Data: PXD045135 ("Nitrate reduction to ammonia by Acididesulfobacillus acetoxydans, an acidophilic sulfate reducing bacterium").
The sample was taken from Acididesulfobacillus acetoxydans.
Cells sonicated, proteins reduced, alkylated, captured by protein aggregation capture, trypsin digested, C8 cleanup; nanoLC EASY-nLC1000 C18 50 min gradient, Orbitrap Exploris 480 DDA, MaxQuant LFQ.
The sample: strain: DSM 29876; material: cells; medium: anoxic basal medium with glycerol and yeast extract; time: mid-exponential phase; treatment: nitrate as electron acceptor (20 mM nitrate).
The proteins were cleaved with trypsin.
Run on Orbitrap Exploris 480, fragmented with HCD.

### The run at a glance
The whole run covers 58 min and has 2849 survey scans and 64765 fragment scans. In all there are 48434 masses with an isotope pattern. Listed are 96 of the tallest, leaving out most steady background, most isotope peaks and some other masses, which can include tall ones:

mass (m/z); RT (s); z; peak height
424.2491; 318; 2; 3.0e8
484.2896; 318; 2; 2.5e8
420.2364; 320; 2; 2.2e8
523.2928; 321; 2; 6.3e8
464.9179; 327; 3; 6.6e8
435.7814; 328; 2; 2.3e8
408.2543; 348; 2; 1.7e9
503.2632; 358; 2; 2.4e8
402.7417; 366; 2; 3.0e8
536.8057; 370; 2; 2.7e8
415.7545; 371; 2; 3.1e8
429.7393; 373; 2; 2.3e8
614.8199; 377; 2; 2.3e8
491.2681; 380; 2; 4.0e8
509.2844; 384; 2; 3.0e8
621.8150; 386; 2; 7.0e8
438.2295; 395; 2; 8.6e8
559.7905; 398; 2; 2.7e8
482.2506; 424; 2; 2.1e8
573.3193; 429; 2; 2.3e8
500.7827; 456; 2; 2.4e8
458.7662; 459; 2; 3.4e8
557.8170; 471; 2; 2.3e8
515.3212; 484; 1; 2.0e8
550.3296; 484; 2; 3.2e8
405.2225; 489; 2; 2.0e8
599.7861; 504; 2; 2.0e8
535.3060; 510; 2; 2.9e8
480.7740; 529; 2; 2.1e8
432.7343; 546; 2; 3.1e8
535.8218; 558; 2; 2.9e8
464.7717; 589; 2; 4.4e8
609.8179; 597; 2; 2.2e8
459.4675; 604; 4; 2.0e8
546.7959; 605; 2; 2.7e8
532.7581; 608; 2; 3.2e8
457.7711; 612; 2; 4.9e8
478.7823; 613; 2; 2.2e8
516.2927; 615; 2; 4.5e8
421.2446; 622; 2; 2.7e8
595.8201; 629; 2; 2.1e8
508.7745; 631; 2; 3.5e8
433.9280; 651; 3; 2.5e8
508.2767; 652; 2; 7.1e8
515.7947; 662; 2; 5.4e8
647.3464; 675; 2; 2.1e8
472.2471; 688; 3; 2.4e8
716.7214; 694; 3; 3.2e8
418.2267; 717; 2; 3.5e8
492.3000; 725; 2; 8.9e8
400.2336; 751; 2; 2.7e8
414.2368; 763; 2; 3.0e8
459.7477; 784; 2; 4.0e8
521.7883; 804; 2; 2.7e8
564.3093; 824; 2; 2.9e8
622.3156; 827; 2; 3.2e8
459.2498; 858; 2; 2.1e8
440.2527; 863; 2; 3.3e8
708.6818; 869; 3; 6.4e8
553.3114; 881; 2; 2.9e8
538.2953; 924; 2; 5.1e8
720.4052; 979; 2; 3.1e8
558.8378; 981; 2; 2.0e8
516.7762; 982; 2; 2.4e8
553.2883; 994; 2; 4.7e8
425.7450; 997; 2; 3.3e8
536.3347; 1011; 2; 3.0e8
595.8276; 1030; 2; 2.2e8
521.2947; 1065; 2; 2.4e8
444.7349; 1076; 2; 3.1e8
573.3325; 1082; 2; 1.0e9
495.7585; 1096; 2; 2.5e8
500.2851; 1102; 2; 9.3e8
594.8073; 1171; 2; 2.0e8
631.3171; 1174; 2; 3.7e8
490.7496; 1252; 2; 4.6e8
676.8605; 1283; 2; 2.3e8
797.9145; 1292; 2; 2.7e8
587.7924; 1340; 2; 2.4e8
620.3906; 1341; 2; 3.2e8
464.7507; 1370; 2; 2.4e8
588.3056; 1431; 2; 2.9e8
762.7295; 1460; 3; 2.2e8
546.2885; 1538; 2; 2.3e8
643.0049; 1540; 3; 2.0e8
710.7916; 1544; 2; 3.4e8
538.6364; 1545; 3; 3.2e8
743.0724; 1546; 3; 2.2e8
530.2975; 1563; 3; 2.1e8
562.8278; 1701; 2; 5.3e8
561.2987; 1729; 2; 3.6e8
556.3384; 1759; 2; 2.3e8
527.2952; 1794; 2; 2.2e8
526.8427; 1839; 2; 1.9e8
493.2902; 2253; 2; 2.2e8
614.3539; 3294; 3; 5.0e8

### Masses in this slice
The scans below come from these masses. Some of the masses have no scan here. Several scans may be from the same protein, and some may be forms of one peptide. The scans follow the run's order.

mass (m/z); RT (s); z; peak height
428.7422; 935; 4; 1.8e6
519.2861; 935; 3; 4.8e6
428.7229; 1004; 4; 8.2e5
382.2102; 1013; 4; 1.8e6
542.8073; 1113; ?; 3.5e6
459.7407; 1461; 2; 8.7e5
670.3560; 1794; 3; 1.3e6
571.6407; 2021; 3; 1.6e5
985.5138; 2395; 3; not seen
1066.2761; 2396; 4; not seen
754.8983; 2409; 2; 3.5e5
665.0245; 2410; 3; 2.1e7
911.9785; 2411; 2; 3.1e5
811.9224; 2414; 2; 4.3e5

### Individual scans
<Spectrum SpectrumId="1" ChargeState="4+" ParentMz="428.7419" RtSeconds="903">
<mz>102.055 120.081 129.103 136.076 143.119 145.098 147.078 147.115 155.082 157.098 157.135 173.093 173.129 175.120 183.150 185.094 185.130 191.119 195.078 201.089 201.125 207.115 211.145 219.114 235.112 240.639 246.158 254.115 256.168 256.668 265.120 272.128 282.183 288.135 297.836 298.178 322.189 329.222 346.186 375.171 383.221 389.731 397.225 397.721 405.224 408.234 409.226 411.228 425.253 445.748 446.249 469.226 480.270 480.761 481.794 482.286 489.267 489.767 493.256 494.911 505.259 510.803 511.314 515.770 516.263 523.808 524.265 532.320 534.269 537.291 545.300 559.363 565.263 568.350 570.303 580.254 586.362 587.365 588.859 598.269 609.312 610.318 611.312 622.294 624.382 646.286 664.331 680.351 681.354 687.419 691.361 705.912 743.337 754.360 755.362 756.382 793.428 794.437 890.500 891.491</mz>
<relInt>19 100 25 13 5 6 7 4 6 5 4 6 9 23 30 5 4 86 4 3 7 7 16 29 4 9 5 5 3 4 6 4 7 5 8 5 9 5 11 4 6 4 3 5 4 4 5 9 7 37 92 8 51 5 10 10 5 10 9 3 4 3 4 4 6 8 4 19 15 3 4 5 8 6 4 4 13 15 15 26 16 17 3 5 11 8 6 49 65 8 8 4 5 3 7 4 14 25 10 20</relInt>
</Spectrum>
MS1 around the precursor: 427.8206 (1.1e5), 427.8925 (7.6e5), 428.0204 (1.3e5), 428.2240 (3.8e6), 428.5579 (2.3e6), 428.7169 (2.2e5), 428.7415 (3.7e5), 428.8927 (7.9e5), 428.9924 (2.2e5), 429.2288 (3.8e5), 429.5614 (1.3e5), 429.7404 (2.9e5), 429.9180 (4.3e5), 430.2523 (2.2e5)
Fragment annotation: 102.06 E immonium; 136.08 Y immonium; 145.10 a2+; 155.08 b2-H2O+; 173.09 b2+; 175.12 y1+; 389.73 y6++; 425.25 y7++; 481.79 y8++; 523.81 y9-NH3++; 532.32 y9++; 588.86 y10++; 624.38 y11++; 691.36 b13++; 705.91 y12++
Proposed peptide: ATEYALTLAGRPHRR
Confidence: fairly high, 90%
Likely co-fragmented peptide: KTVVTGVEM(ox)FR (3+), giving 322.19 y2+; 329.22 b3+; 469.23 y3+; 586.36 b6+; 598.27 y4+; 754.36 y6+

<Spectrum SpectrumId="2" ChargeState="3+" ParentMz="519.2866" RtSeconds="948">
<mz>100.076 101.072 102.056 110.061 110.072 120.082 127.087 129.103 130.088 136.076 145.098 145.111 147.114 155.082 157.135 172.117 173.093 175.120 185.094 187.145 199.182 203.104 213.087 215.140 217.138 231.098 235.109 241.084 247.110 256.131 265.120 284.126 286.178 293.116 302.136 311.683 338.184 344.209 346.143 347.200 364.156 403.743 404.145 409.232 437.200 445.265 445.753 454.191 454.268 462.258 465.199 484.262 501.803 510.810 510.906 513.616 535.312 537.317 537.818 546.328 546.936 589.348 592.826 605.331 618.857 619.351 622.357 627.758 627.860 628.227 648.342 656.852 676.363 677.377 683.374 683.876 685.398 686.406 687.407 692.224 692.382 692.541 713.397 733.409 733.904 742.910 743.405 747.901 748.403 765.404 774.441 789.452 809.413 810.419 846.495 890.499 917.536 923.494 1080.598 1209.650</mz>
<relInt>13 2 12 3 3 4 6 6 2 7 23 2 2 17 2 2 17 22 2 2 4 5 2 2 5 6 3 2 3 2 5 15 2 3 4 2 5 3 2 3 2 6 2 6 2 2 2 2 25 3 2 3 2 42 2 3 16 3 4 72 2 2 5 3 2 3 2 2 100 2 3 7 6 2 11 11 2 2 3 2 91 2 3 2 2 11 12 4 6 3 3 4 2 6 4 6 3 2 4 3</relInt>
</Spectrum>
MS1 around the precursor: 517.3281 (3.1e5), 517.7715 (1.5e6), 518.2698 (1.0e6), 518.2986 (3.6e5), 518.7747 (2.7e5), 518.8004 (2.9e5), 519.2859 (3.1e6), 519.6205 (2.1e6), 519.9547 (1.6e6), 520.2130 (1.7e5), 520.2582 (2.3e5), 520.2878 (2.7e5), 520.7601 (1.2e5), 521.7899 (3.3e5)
Compared with scan 1, the neutral mass is about 156.10 Da lighter. Shared peaks include that scan's b2+ and y1+. Moved by the same mass, divided by the ion's charge: that scan's y6++ to 311.68 (y5++ here), y7++ to 347.20 (y6++ here), y8++ to 403.74 (y7++ here), y9++ to 454.27 (y8++ here), y10++ to 510.81 (y9++ here).
Fragment annotation: 102.06 E immonium; 110.07 H immonium; 136.08 Y immonium; 145.10 a2+; 155.08 b2-H2O+; 173.09 b2+; 175.12 y1+; 187.15 int(LT-CO); 203.10 int(TE-CO); 213.09 int(TE-H2O); 215.14 int(LT); 231.10 int(TE); 235.11 int(YA); 265.12 int(EY-CO); 284.13 b3-H2O+; 286.18 int(ALT); 293.12 int(EY); 302.14 b3+; 311.68 y5++; 347.20 y6++; 403.74 y7++; 409.23 y3+; 445.27 y8-H2O++; 445.75 y8-NH3++; 454.27 y8++; 465.20 b4+; 501.80 y9-H2O++; 510.81 y9++; 537.82 y10-NH3++; 546.33 y10++; 605.33 y5-NH3+; 618.86 y11-H2O++; 619.35 y11-NH3++; 622.36 y5+; 627.86 y11++; 676.36 y6-NH3+; 683.37 y12-H2O++; 683.88 y12-H2O++ isotope; 692.38 y12++; 733.90 y13-H2O++; 742.91 y13++; 789.45 y7-NH3+; 890.50 y8-NH3+
Proposed peptide: ATEYALTLAGRPHR
Confidence: high, 99%

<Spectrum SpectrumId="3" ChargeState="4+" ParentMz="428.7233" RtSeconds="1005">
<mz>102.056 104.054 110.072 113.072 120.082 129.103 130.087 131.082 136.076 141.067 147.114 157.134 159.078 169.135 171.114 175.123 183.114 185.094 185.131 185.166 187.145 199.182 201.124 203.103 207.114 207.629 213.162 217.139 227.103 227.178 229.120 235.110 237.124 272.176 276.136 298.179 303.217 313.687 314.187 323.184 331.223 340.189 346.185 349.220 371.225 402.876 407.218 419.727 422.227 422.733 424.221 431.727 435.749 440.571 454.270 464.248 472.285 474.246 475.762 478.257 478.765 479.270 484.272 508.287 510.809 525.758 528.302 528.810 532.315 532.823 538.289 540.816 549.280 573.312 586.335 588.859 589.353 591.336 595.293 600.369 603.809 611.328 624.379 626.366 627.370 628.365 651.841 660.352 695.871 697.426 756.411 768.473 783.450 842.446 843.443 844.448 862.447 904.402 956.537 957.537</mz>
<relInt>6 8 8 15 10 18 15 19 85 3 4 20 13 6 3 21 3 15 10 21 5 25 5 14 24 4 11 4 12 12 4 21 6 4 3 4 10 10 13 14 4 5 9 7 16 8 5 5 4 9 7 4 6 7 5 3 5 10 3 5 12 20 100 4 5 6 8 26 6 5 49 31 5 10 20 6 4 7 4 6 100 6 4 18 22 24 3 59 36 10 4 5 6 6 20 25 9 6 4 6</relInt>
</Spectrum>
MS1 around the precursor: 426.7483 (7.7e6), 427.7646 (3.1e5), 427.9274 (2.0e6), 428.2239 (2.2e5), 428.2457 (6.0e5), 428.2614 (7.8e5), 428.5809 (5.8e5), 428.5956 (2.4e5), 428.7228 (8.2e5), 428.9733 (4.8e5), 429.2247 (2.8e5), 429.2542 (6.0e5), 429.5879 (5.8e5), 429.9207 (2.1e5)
Fragment annotation: 102.06 E immonium; 104.05 M immonium; 120.08 F immonium; 131.08 a2+; 136.08 Y immonium; 141.07 b2-H2O+; 159.08 b2+; 175.12 y1+; 207.63 y3-H2O++; 303.22 y2+; 340.19 y8+++; 402.88 y10+++; 424.22 p-H2O++++; 431.73 y7++; 440.57 y11+++; 464.25 y12+++; 474.25 b9++; 538.29 y9++; 595.29 y10-NH3++; 603.81 y10++; 651.84 y11-NH3++; 660.35 y11++; 695.87 y12++; 862.45 y7+
Proposed peptide: GTYALMGRPGFEEKR
Confidence: high, 99%

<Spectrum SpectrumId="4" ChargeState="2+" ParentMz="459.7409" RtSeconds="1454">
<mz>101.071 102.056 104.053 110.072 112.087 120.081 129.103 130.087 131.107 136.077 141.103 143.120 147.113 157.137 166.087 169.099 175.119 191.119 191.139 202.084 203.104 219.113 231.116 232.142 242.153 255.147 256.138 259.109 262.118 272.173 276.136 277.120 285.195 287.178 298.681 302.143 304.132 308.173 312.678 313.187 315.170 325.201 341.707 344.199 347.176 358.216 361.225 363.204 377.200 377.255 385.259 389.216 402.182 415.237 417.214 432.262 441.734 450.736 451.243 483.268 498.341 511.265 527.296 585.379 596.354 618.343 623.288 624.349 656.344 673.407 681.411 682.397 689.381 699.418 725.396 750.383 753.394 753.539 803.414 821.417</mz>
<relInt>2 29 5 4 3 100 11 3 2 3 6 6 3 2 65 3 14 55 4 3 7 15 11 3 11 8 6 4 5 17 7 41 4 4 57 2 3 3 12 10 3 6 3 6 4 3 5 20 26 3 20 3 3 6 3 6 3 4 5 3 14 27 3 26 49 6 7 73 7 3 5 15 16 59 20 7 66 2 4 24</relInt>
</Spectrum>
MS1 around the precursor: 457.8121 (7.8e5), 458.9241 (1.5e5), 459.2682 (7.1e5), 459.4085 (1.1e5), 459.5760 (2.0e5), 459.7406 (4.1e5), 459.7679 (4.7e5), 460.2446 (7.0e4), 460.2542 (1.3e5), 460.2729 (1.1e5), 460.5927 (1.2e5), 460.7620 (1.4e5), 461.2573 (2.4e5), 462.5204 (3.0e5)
Fragment annotation: no assignments
Proposed peptide: no reliable match

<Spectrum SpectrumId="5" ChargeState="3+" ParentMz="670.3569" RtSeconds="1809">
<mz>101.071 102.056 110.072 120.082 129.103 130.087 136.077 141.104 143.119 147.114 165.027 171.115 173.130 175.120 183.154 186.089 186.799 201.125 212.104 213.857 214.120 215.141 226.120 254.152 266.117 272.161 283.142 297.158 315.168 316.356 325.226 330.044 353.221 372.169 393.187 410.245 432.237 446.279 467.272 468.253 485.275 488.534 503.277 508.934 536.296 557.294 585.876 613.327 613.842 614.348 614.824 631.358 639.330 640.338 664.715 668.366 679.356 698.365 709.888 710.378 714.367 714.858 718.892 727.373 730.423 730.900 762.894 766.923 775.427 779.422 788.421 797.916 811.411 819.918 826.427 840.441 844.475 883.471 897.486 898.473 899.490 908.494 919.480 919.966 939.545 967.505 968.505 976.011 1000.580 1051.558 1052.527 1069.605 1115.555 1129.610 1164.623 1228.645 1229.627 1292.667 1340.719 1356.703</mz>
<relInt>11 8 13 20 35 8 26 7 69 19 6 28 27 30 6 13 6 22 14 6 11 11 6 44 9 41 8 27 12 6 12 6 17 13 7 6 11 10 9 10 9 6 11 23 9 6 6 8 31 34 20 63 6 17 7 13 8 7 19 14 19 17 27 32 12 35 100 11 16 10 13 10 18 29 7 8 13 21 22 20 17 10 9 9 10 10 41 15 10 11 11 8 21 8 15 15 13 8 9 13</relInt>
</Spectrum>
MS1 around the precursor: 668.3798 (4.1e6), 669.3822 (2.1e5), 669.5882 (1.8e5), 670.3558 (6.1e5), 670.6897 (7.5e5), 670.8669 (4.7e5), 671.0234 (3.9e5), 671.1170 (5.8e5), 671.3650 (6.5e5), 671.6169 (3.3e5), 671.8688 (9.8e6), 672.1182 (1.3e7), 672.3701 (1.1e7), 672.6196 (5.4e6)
Fragment annotation: 101.07 Q immonium; 110.07 H immonium; 143.12 a2+; 171.12 b2+; 175.12 y1+; 254.15 b3-H2O+; 272.16 b3+; 283.14 int(NPA); 297.16 int(PAQ); 315.17 int(TVN); 353.22 b4-H2O+; 410.25 int(PAQL); 432.24 y3+; 467.27 b5-H2O+; 468.25 b5-NH3+; 485.28 b5+; 503.28 y4+; 614.82 y11++; 640.34 y5+; 714.37 y13++; 727.37 y6+; 730.90 y14-CH4SO++; 762.89 y14++; 811.41 y15-NH3++; 819.92 y15++; 840.44 y7+; 897.49 y8+; 919.97 y17++; 967.51 y18-H2O++; 968.51 y9+; 1051.56 y10-CH4SO+; 1115.56 y10+; 1228.65 y11+; 1356.70 y12+
Proposed peptide: GITVNPAQLM(ox)AGISHAAWR
Confidence: high, 99%
Likely co-fragmented peptide: GIFHKDKLPNGQTLTDANVGQWIK (4+), giving 147.11 y1+; 446.28 y3+; 631.36 y5+; 698.37 b6+; 844.48 y7+; 939.55 b8+

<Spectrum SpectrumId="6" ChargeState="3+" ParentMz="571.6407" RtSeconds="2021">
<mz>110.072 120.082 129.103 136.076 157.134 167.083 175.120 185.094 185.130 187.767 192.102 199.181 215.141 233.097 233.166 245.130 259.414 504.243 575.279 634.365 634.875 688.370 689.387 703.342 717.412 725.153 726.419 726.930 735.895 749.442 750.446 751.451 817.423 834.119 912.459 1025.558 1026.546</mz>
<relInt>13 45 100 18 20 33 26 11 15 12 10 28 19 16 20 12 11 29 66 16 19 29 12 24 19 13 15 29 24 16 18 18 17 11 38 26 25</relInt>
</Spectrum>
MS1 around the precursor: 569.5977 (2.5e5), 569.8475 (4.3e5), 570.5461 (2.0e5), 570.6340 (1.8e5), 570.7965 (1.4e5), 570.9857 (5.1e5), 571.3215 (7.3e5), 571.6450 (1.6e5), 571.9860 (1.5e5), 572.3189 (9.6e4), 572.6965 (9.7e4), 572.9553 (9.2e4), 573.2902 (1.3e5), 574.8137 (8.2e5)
Fragment annotation: 110.07 H immonium; 120.08 F immonium; 175.12 y1+; 233.17 a2+; 504.24 y4+; 575.28 y5+; 688.37 y6+; 912.46 b9+; 1025.56 b10+
Proposed peptide: FLGGHTLGELLAAEER
Confidence: fairly high, 90%

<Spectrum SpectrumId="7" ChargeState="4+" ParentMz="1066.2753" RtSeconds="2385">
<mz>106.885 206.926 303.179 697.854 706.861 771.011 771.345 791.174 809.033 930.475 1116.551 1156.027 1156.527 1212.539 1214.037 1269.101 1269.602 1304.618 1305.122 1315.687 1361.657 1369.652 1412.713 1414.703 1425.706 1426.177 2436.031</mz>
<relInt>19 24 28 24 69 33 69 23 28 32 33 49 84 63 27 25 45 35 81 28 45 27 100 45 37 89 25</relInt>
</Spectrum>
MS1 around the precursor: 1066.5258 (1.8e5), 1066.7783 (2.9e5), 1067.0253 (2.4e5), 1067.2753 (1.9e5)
Fragment annotation: 303.18 y2+; 697.85 y13-H2O++; 706.86 y13++; 771.01 b20+++; 771.35 b20+++ isotope; 930.48 y8+; 1156.03 b20++; 1156.53 b20++ isotope; 1212.54 b21++; 1269.10 b22++; 1269.60 b22++ isotope; 1304.62 b23++; 1305.12 b23++ isotope; 1315.69 y12+; 1412.71 y13+; 1425.71 b25++
Proposed peptide: IDYTGVMKGEHHPQGWTEEDLLALEPSLNAAQDALEQR
Confidence: low, 60%

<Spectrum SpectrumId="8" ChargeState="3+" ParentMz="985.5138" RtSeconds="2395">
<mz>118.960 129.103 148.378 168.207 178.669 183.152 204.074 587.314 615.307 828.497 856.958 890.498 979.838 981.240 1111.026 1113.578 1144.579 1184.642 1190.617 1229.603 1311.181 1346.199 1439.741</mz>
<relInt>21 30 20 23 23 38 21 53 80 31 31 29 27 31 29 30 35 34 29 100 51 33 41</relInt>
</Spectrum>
Fragment annotation: 587.31 y5+; 615.31 y11++; 979.84 p-NH3+++; 1190.62 b11+; 1229.60 y11+; 1439.74 y13+
Proposed peptide: MFTFVSVAHLGPEVPIPTDESLPESVR
Confidence: low, 60%

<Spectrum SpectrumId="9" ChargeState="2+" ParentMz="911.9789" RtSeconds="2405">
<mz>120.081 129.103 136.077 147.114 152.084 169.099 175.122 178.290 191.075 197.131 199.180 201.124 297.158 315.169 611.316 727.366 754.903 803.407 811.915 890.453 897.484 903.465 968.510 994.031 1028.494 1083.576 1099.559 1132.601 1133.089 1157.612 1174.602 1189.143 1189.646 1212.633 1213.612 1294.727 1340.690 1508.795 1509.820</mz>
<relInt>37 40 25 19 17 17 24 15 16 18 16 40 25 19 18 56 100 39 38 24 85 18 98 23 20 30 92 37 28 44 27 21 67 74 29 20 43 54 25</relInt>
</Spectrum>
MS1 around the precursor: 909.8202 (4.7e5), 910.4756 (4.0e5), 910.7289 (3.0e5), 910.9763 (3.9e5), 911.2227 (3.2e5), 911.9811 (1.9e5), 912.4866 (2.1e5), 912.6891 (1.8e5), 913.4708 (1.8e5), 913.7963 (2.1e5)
Compared with scan 5, the neutral mass is about 186.11 Da lighter. The peaks in common include scan 5's y1+, y6+, y8+ and y9+.
Fragment annotation: 169.10 int(PA); 175.12 y1+; 201.12 b2+; 297.16 b3-H2O+; 315.17 b3+; 611.32 b6+; 727.37 y6+; 754.90 y14++; 803.41 y15-NH3++; 811.92 y15++; 897.48 y8+; 903.47 p-NH3++; 968.51 y9+; 1099.56 y10+; 1212.63 y11+; 1340.69 y12+; 1508.80 y14+
Proposed peptide: TVNPAQLMAGISHAAWR
Confidence: high, 99%

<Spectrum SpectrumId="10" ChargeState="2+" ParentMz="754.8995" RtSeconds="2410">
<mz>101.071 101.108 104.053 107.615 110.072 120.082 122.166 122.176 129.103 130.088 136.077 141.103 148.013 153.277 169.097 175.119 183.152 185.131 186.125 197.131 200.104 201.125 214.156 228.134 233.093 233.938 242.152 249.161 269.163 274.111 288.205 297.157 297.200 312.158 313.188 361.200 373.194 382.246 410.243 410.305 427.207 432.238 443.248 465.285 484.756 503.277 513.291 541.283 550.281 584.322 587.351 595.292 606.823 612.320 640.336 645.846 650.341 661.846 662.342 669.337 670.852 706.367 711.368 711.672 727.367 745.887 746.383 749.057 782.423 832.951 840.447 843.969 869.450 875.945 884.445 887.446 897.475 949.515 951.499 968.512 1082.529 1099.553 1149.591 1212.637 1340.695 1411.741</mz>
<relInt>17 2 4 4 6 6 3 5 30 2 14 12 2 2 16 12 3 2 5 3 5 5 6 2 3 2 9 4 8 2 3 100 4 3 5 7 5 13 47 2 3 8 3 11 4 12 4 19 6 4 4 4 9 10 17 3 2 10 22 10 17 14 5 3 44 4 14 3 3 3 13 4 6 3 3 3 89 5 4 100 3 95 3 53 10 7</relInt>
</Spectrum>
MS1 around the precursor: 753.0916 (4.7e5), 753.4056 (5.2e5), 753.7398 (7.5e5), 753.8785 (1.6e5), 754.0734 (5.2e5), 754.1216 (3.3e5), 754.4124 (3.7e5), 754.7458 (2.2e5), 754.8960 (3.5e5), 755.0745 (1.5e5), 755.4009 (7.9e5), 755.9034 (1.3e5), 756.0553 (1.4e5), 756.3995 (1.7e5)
Against scan 9, the neutral mass is about 314.16 Da lighter. Shared peaks include that scan's y1+, y6+, y8+, y9+, y10+, y11+ and y12+. Shifted by that mass: that scan's b6+ to 297.16 (b3+ here).
Fragment annotation: 101.07 Q immonium; 104.05 M immonium; 110.07 H immonium; 141.10 a2+; 169.10 b2+; 175.12 y1+; 200.10 int(AQ); 201.13 int(IS); 214.16 int(QL-CO); 242.15 int(QL); 269.16 a3+; 297.16 b3+; 313.19 int(AQL); 361.20 y2+; 373.19 int(QLM); 382.25 a4+; 410.24 b4+; 432.24 y3+; 484.76 y9++; 503.28 y4+; 513.29 a5+; 541.28 b5+; 550.28 y10++; 584.32 a6+; 595.29 b6-NH3+; 606.82 y11++; 612.32 b6+; 640.34 y5+; 661.85 y12-H2O++; 662.34 y12-NH3++; 669.34 b7+; 670.85 y12++; 706.37 y13++; 727.37 y6+; 745.89 p-H2O++; 746.38 p-NH3++; 782.42 b8+; 840.45 y7+; 869.45 b9+; 897.48 y8+; 968.51 y9+; 1082.53 y10-NH3+; 1099.55 y10+; 1212.64 y11+; 1340.70 y12+; 1411.74 y13+
Proposed peptide: PAQLMAGISHAAWR
Confidence: high, 99%

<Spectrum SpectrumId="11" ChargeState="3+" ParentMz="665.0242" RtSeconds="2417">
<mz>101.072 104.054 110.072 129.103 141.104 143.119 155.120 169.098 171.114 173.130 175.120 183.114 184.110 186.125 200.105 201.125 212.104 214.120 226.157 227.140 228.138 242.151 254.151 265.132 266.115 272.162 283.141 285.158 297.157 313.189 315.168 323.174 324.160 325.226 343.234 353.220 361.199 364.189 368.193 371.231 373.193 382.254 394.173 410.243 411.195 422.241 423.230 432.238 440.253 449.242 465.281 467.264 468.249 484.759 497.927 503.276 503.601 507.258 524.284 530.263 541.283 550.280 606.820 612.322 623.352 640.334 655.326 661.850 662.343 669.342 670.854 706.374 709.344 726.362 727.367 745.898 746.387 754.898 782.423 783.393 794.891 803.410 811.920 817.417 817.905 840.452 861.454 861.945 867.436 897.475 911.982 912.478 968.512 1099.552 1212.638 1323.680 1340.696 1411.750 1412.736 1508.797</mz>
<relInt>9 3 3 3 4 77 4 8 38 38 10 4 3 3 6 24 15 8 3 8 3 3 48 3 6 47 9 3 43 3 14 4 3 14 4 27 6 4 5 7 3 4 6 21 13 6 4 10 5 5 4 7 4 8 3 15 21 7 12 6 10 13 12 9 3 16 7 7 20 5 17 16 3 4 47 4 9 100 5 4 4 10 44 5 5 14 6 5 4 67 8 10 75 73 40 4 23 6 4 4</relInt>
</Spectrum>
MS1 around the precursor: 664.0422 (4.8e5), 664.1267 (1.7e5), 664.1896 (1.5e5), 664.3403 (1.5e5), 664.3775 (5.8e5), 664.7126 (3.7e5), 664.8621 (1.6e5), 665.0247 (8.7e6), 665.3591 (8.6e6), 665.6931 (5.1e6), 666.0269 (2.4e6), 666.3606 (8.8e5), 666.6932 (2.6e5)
Against scan 5, this peptide measures about 16.00 Da lighter. Recurring here: that scan's y1+, y3+, y4+, y5+, y6+, y7+, y8+ and y9+. Shifted by that mass, divided by the ion's charge: that scan's y10+ to 1099.55, y11+ to 1212.64, y11++ to 606.82, y12+ to 1340.70, y13++ to 706.37.
Fragment annotation: 101.07 Q immonium; 104.05 M immonium; 110.07 H immonium; 141.10 int(PA-CO); 143.12 a2+; 169.10 int(PA); 171.11 b2+; 173.13 int(TV-CO); 175.12 y1+; 183.11 int(TV-H2O); 184.11 int(NP-CO); 186.13 int(VN-CO); 200.11 int(AQ); 201.13 int(TV); 212.10 int(NP); 214.12 int(VN); 242.15 int(QL); 254.15 b3-H2O+; 272.16 b3+; 283.14 int(NPA); 297.16 int(PAQ); 313.19 int(AQL); 315.17 int(TVN); 343.23 a4+; 353.22 b4-H2O+; 361.20 y2+; 364.19 y6++; 371.23 b4+; 373.19 int(QLM); 410.24 int(PAQL); 432.24 y3+; 449.24 y8++; 467.26 b5-H2O+; 468.25 b5-NH3+; 484.76 y9++; 503.28 y4+; 541.28 int(PAQLM); 550.28 y10++; 606.82 y11++; 612.32 int(PAQLMA); 640.33 y5+; 661.85 y12-H2O++; 662.34 y12-NH3++; 670.85 y12++; 706.37 y13++; 727.37 y6+; 745.90 b15++; 746.39 y14-NH3++; 754.90 y14++; 803.41 y15-NH3++; 811.92 y15++; 840.45 y7+; 861.45 y16++; 897.48 y8+; 911.98 y17++; 912.48 y17++ isotope; 968.51 y9+; 1099.55 y10+; 1212.64 y11+; 1323.68 y12-NH3+; 1340.70 y12+; 1508.80 y14+
Proposed peptide: GITVNPAQLMAGISHAAWR
Confidence: high, 99%

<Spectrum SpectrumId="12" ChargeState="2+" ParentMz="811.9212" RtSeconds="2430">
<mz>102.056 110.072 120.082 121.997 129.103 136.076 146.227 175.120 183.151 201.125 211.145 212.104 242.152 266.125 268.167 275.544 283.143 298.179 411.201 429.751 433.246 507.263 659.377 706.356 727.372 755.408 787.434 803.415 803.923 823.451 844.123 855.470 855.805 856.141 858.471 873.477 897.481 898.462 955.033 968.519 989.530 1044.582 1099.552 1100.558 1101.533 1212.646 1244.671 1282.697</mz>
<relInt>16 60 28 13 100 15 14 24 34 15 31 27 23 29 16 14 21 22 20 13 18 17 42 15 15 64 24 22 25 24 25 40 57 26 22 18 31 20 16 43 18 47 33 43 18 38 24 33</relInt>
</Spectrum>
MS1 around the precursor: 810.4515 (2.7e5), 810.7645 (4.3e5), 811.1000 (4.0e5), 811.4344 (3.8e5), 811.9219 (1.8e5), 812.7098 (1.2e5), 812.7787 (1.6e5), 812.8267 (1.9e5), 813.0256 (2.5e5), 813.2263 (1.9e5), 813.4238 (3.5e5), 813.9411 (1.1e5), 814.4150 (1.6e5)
Relative to scan 10, this peptide measures about 114.04 Da heavier. Shared peaks include scan 10's y1+, y6+, y8+, y9+, y10+, y11+ and y13++. Moved by the same mass: that scan's b2+ to 283.14 (b3+ here), b3+ to 411.20 (b4+ here).
Fragment annotation: 110.07 H immonium; 175.12 y1+; 212.10 b2+; 242.15 int(AGI); 283.14 b3+; 411.20 b4+; 507.26 b5-NH3+; 706.36 y13++; 727.37 y6+; 803.42 p-NH3++; 803.92 p-NH3++ isotope; 897.48 y8+; 968.52 y9+; 1099.55 y10+; 1100.56 y10+ isotope; 1212.65 y11+
Proposed peptide: NPAQLMAGISHAAWR
Confidence: high, 99%

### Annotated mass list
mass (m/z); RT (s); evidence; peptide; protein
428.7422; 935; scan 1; ATEYALTLAGRPHRR; pgi
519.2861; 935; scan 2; ATEYALTLAGRPHR; pgi
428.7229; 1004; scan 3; GTYALMGRPGFEEKR; pgi
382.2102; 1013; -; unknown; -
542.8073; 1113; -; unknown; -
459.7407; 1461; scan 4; unknown; -
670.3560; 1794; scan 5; GITVNPAQLM(ox)AGISHAAWR; pgi
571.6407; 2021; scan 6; FLGGHTLGELLAAEER; pgi
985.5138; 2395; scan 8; MFTFVSVAHLGPEVPIPTDESLPESVR (uncertain); pgi, if the peptide is right
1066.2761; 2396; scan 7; IDYTGVMKGEHHPQGWTEEDLLALEPSLNAAQDALEQR (uncertain); pgi, if the peptide is right
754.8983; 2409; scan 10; PAQLMAGISHAAWR; pgi
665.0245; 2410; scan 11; GITVNPAQLMAGISHAAWR; pgi
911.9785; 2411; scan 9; TVNPAQLMAGISHAAWR; pgi
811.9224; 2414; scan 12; NPAQLMAGISHAAWR; pgi

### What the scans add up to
- Scans 1, 2, 3, 5, 6, 9, 10, 11 and 12: 8 peptides of Glucose-6-phosphate isomerase (pgi, A0A8S0XBH7). These scans cover residues 250-268, 366-396 and 441-455 of its 468 residues. Scans 7 and 8 may belong here too.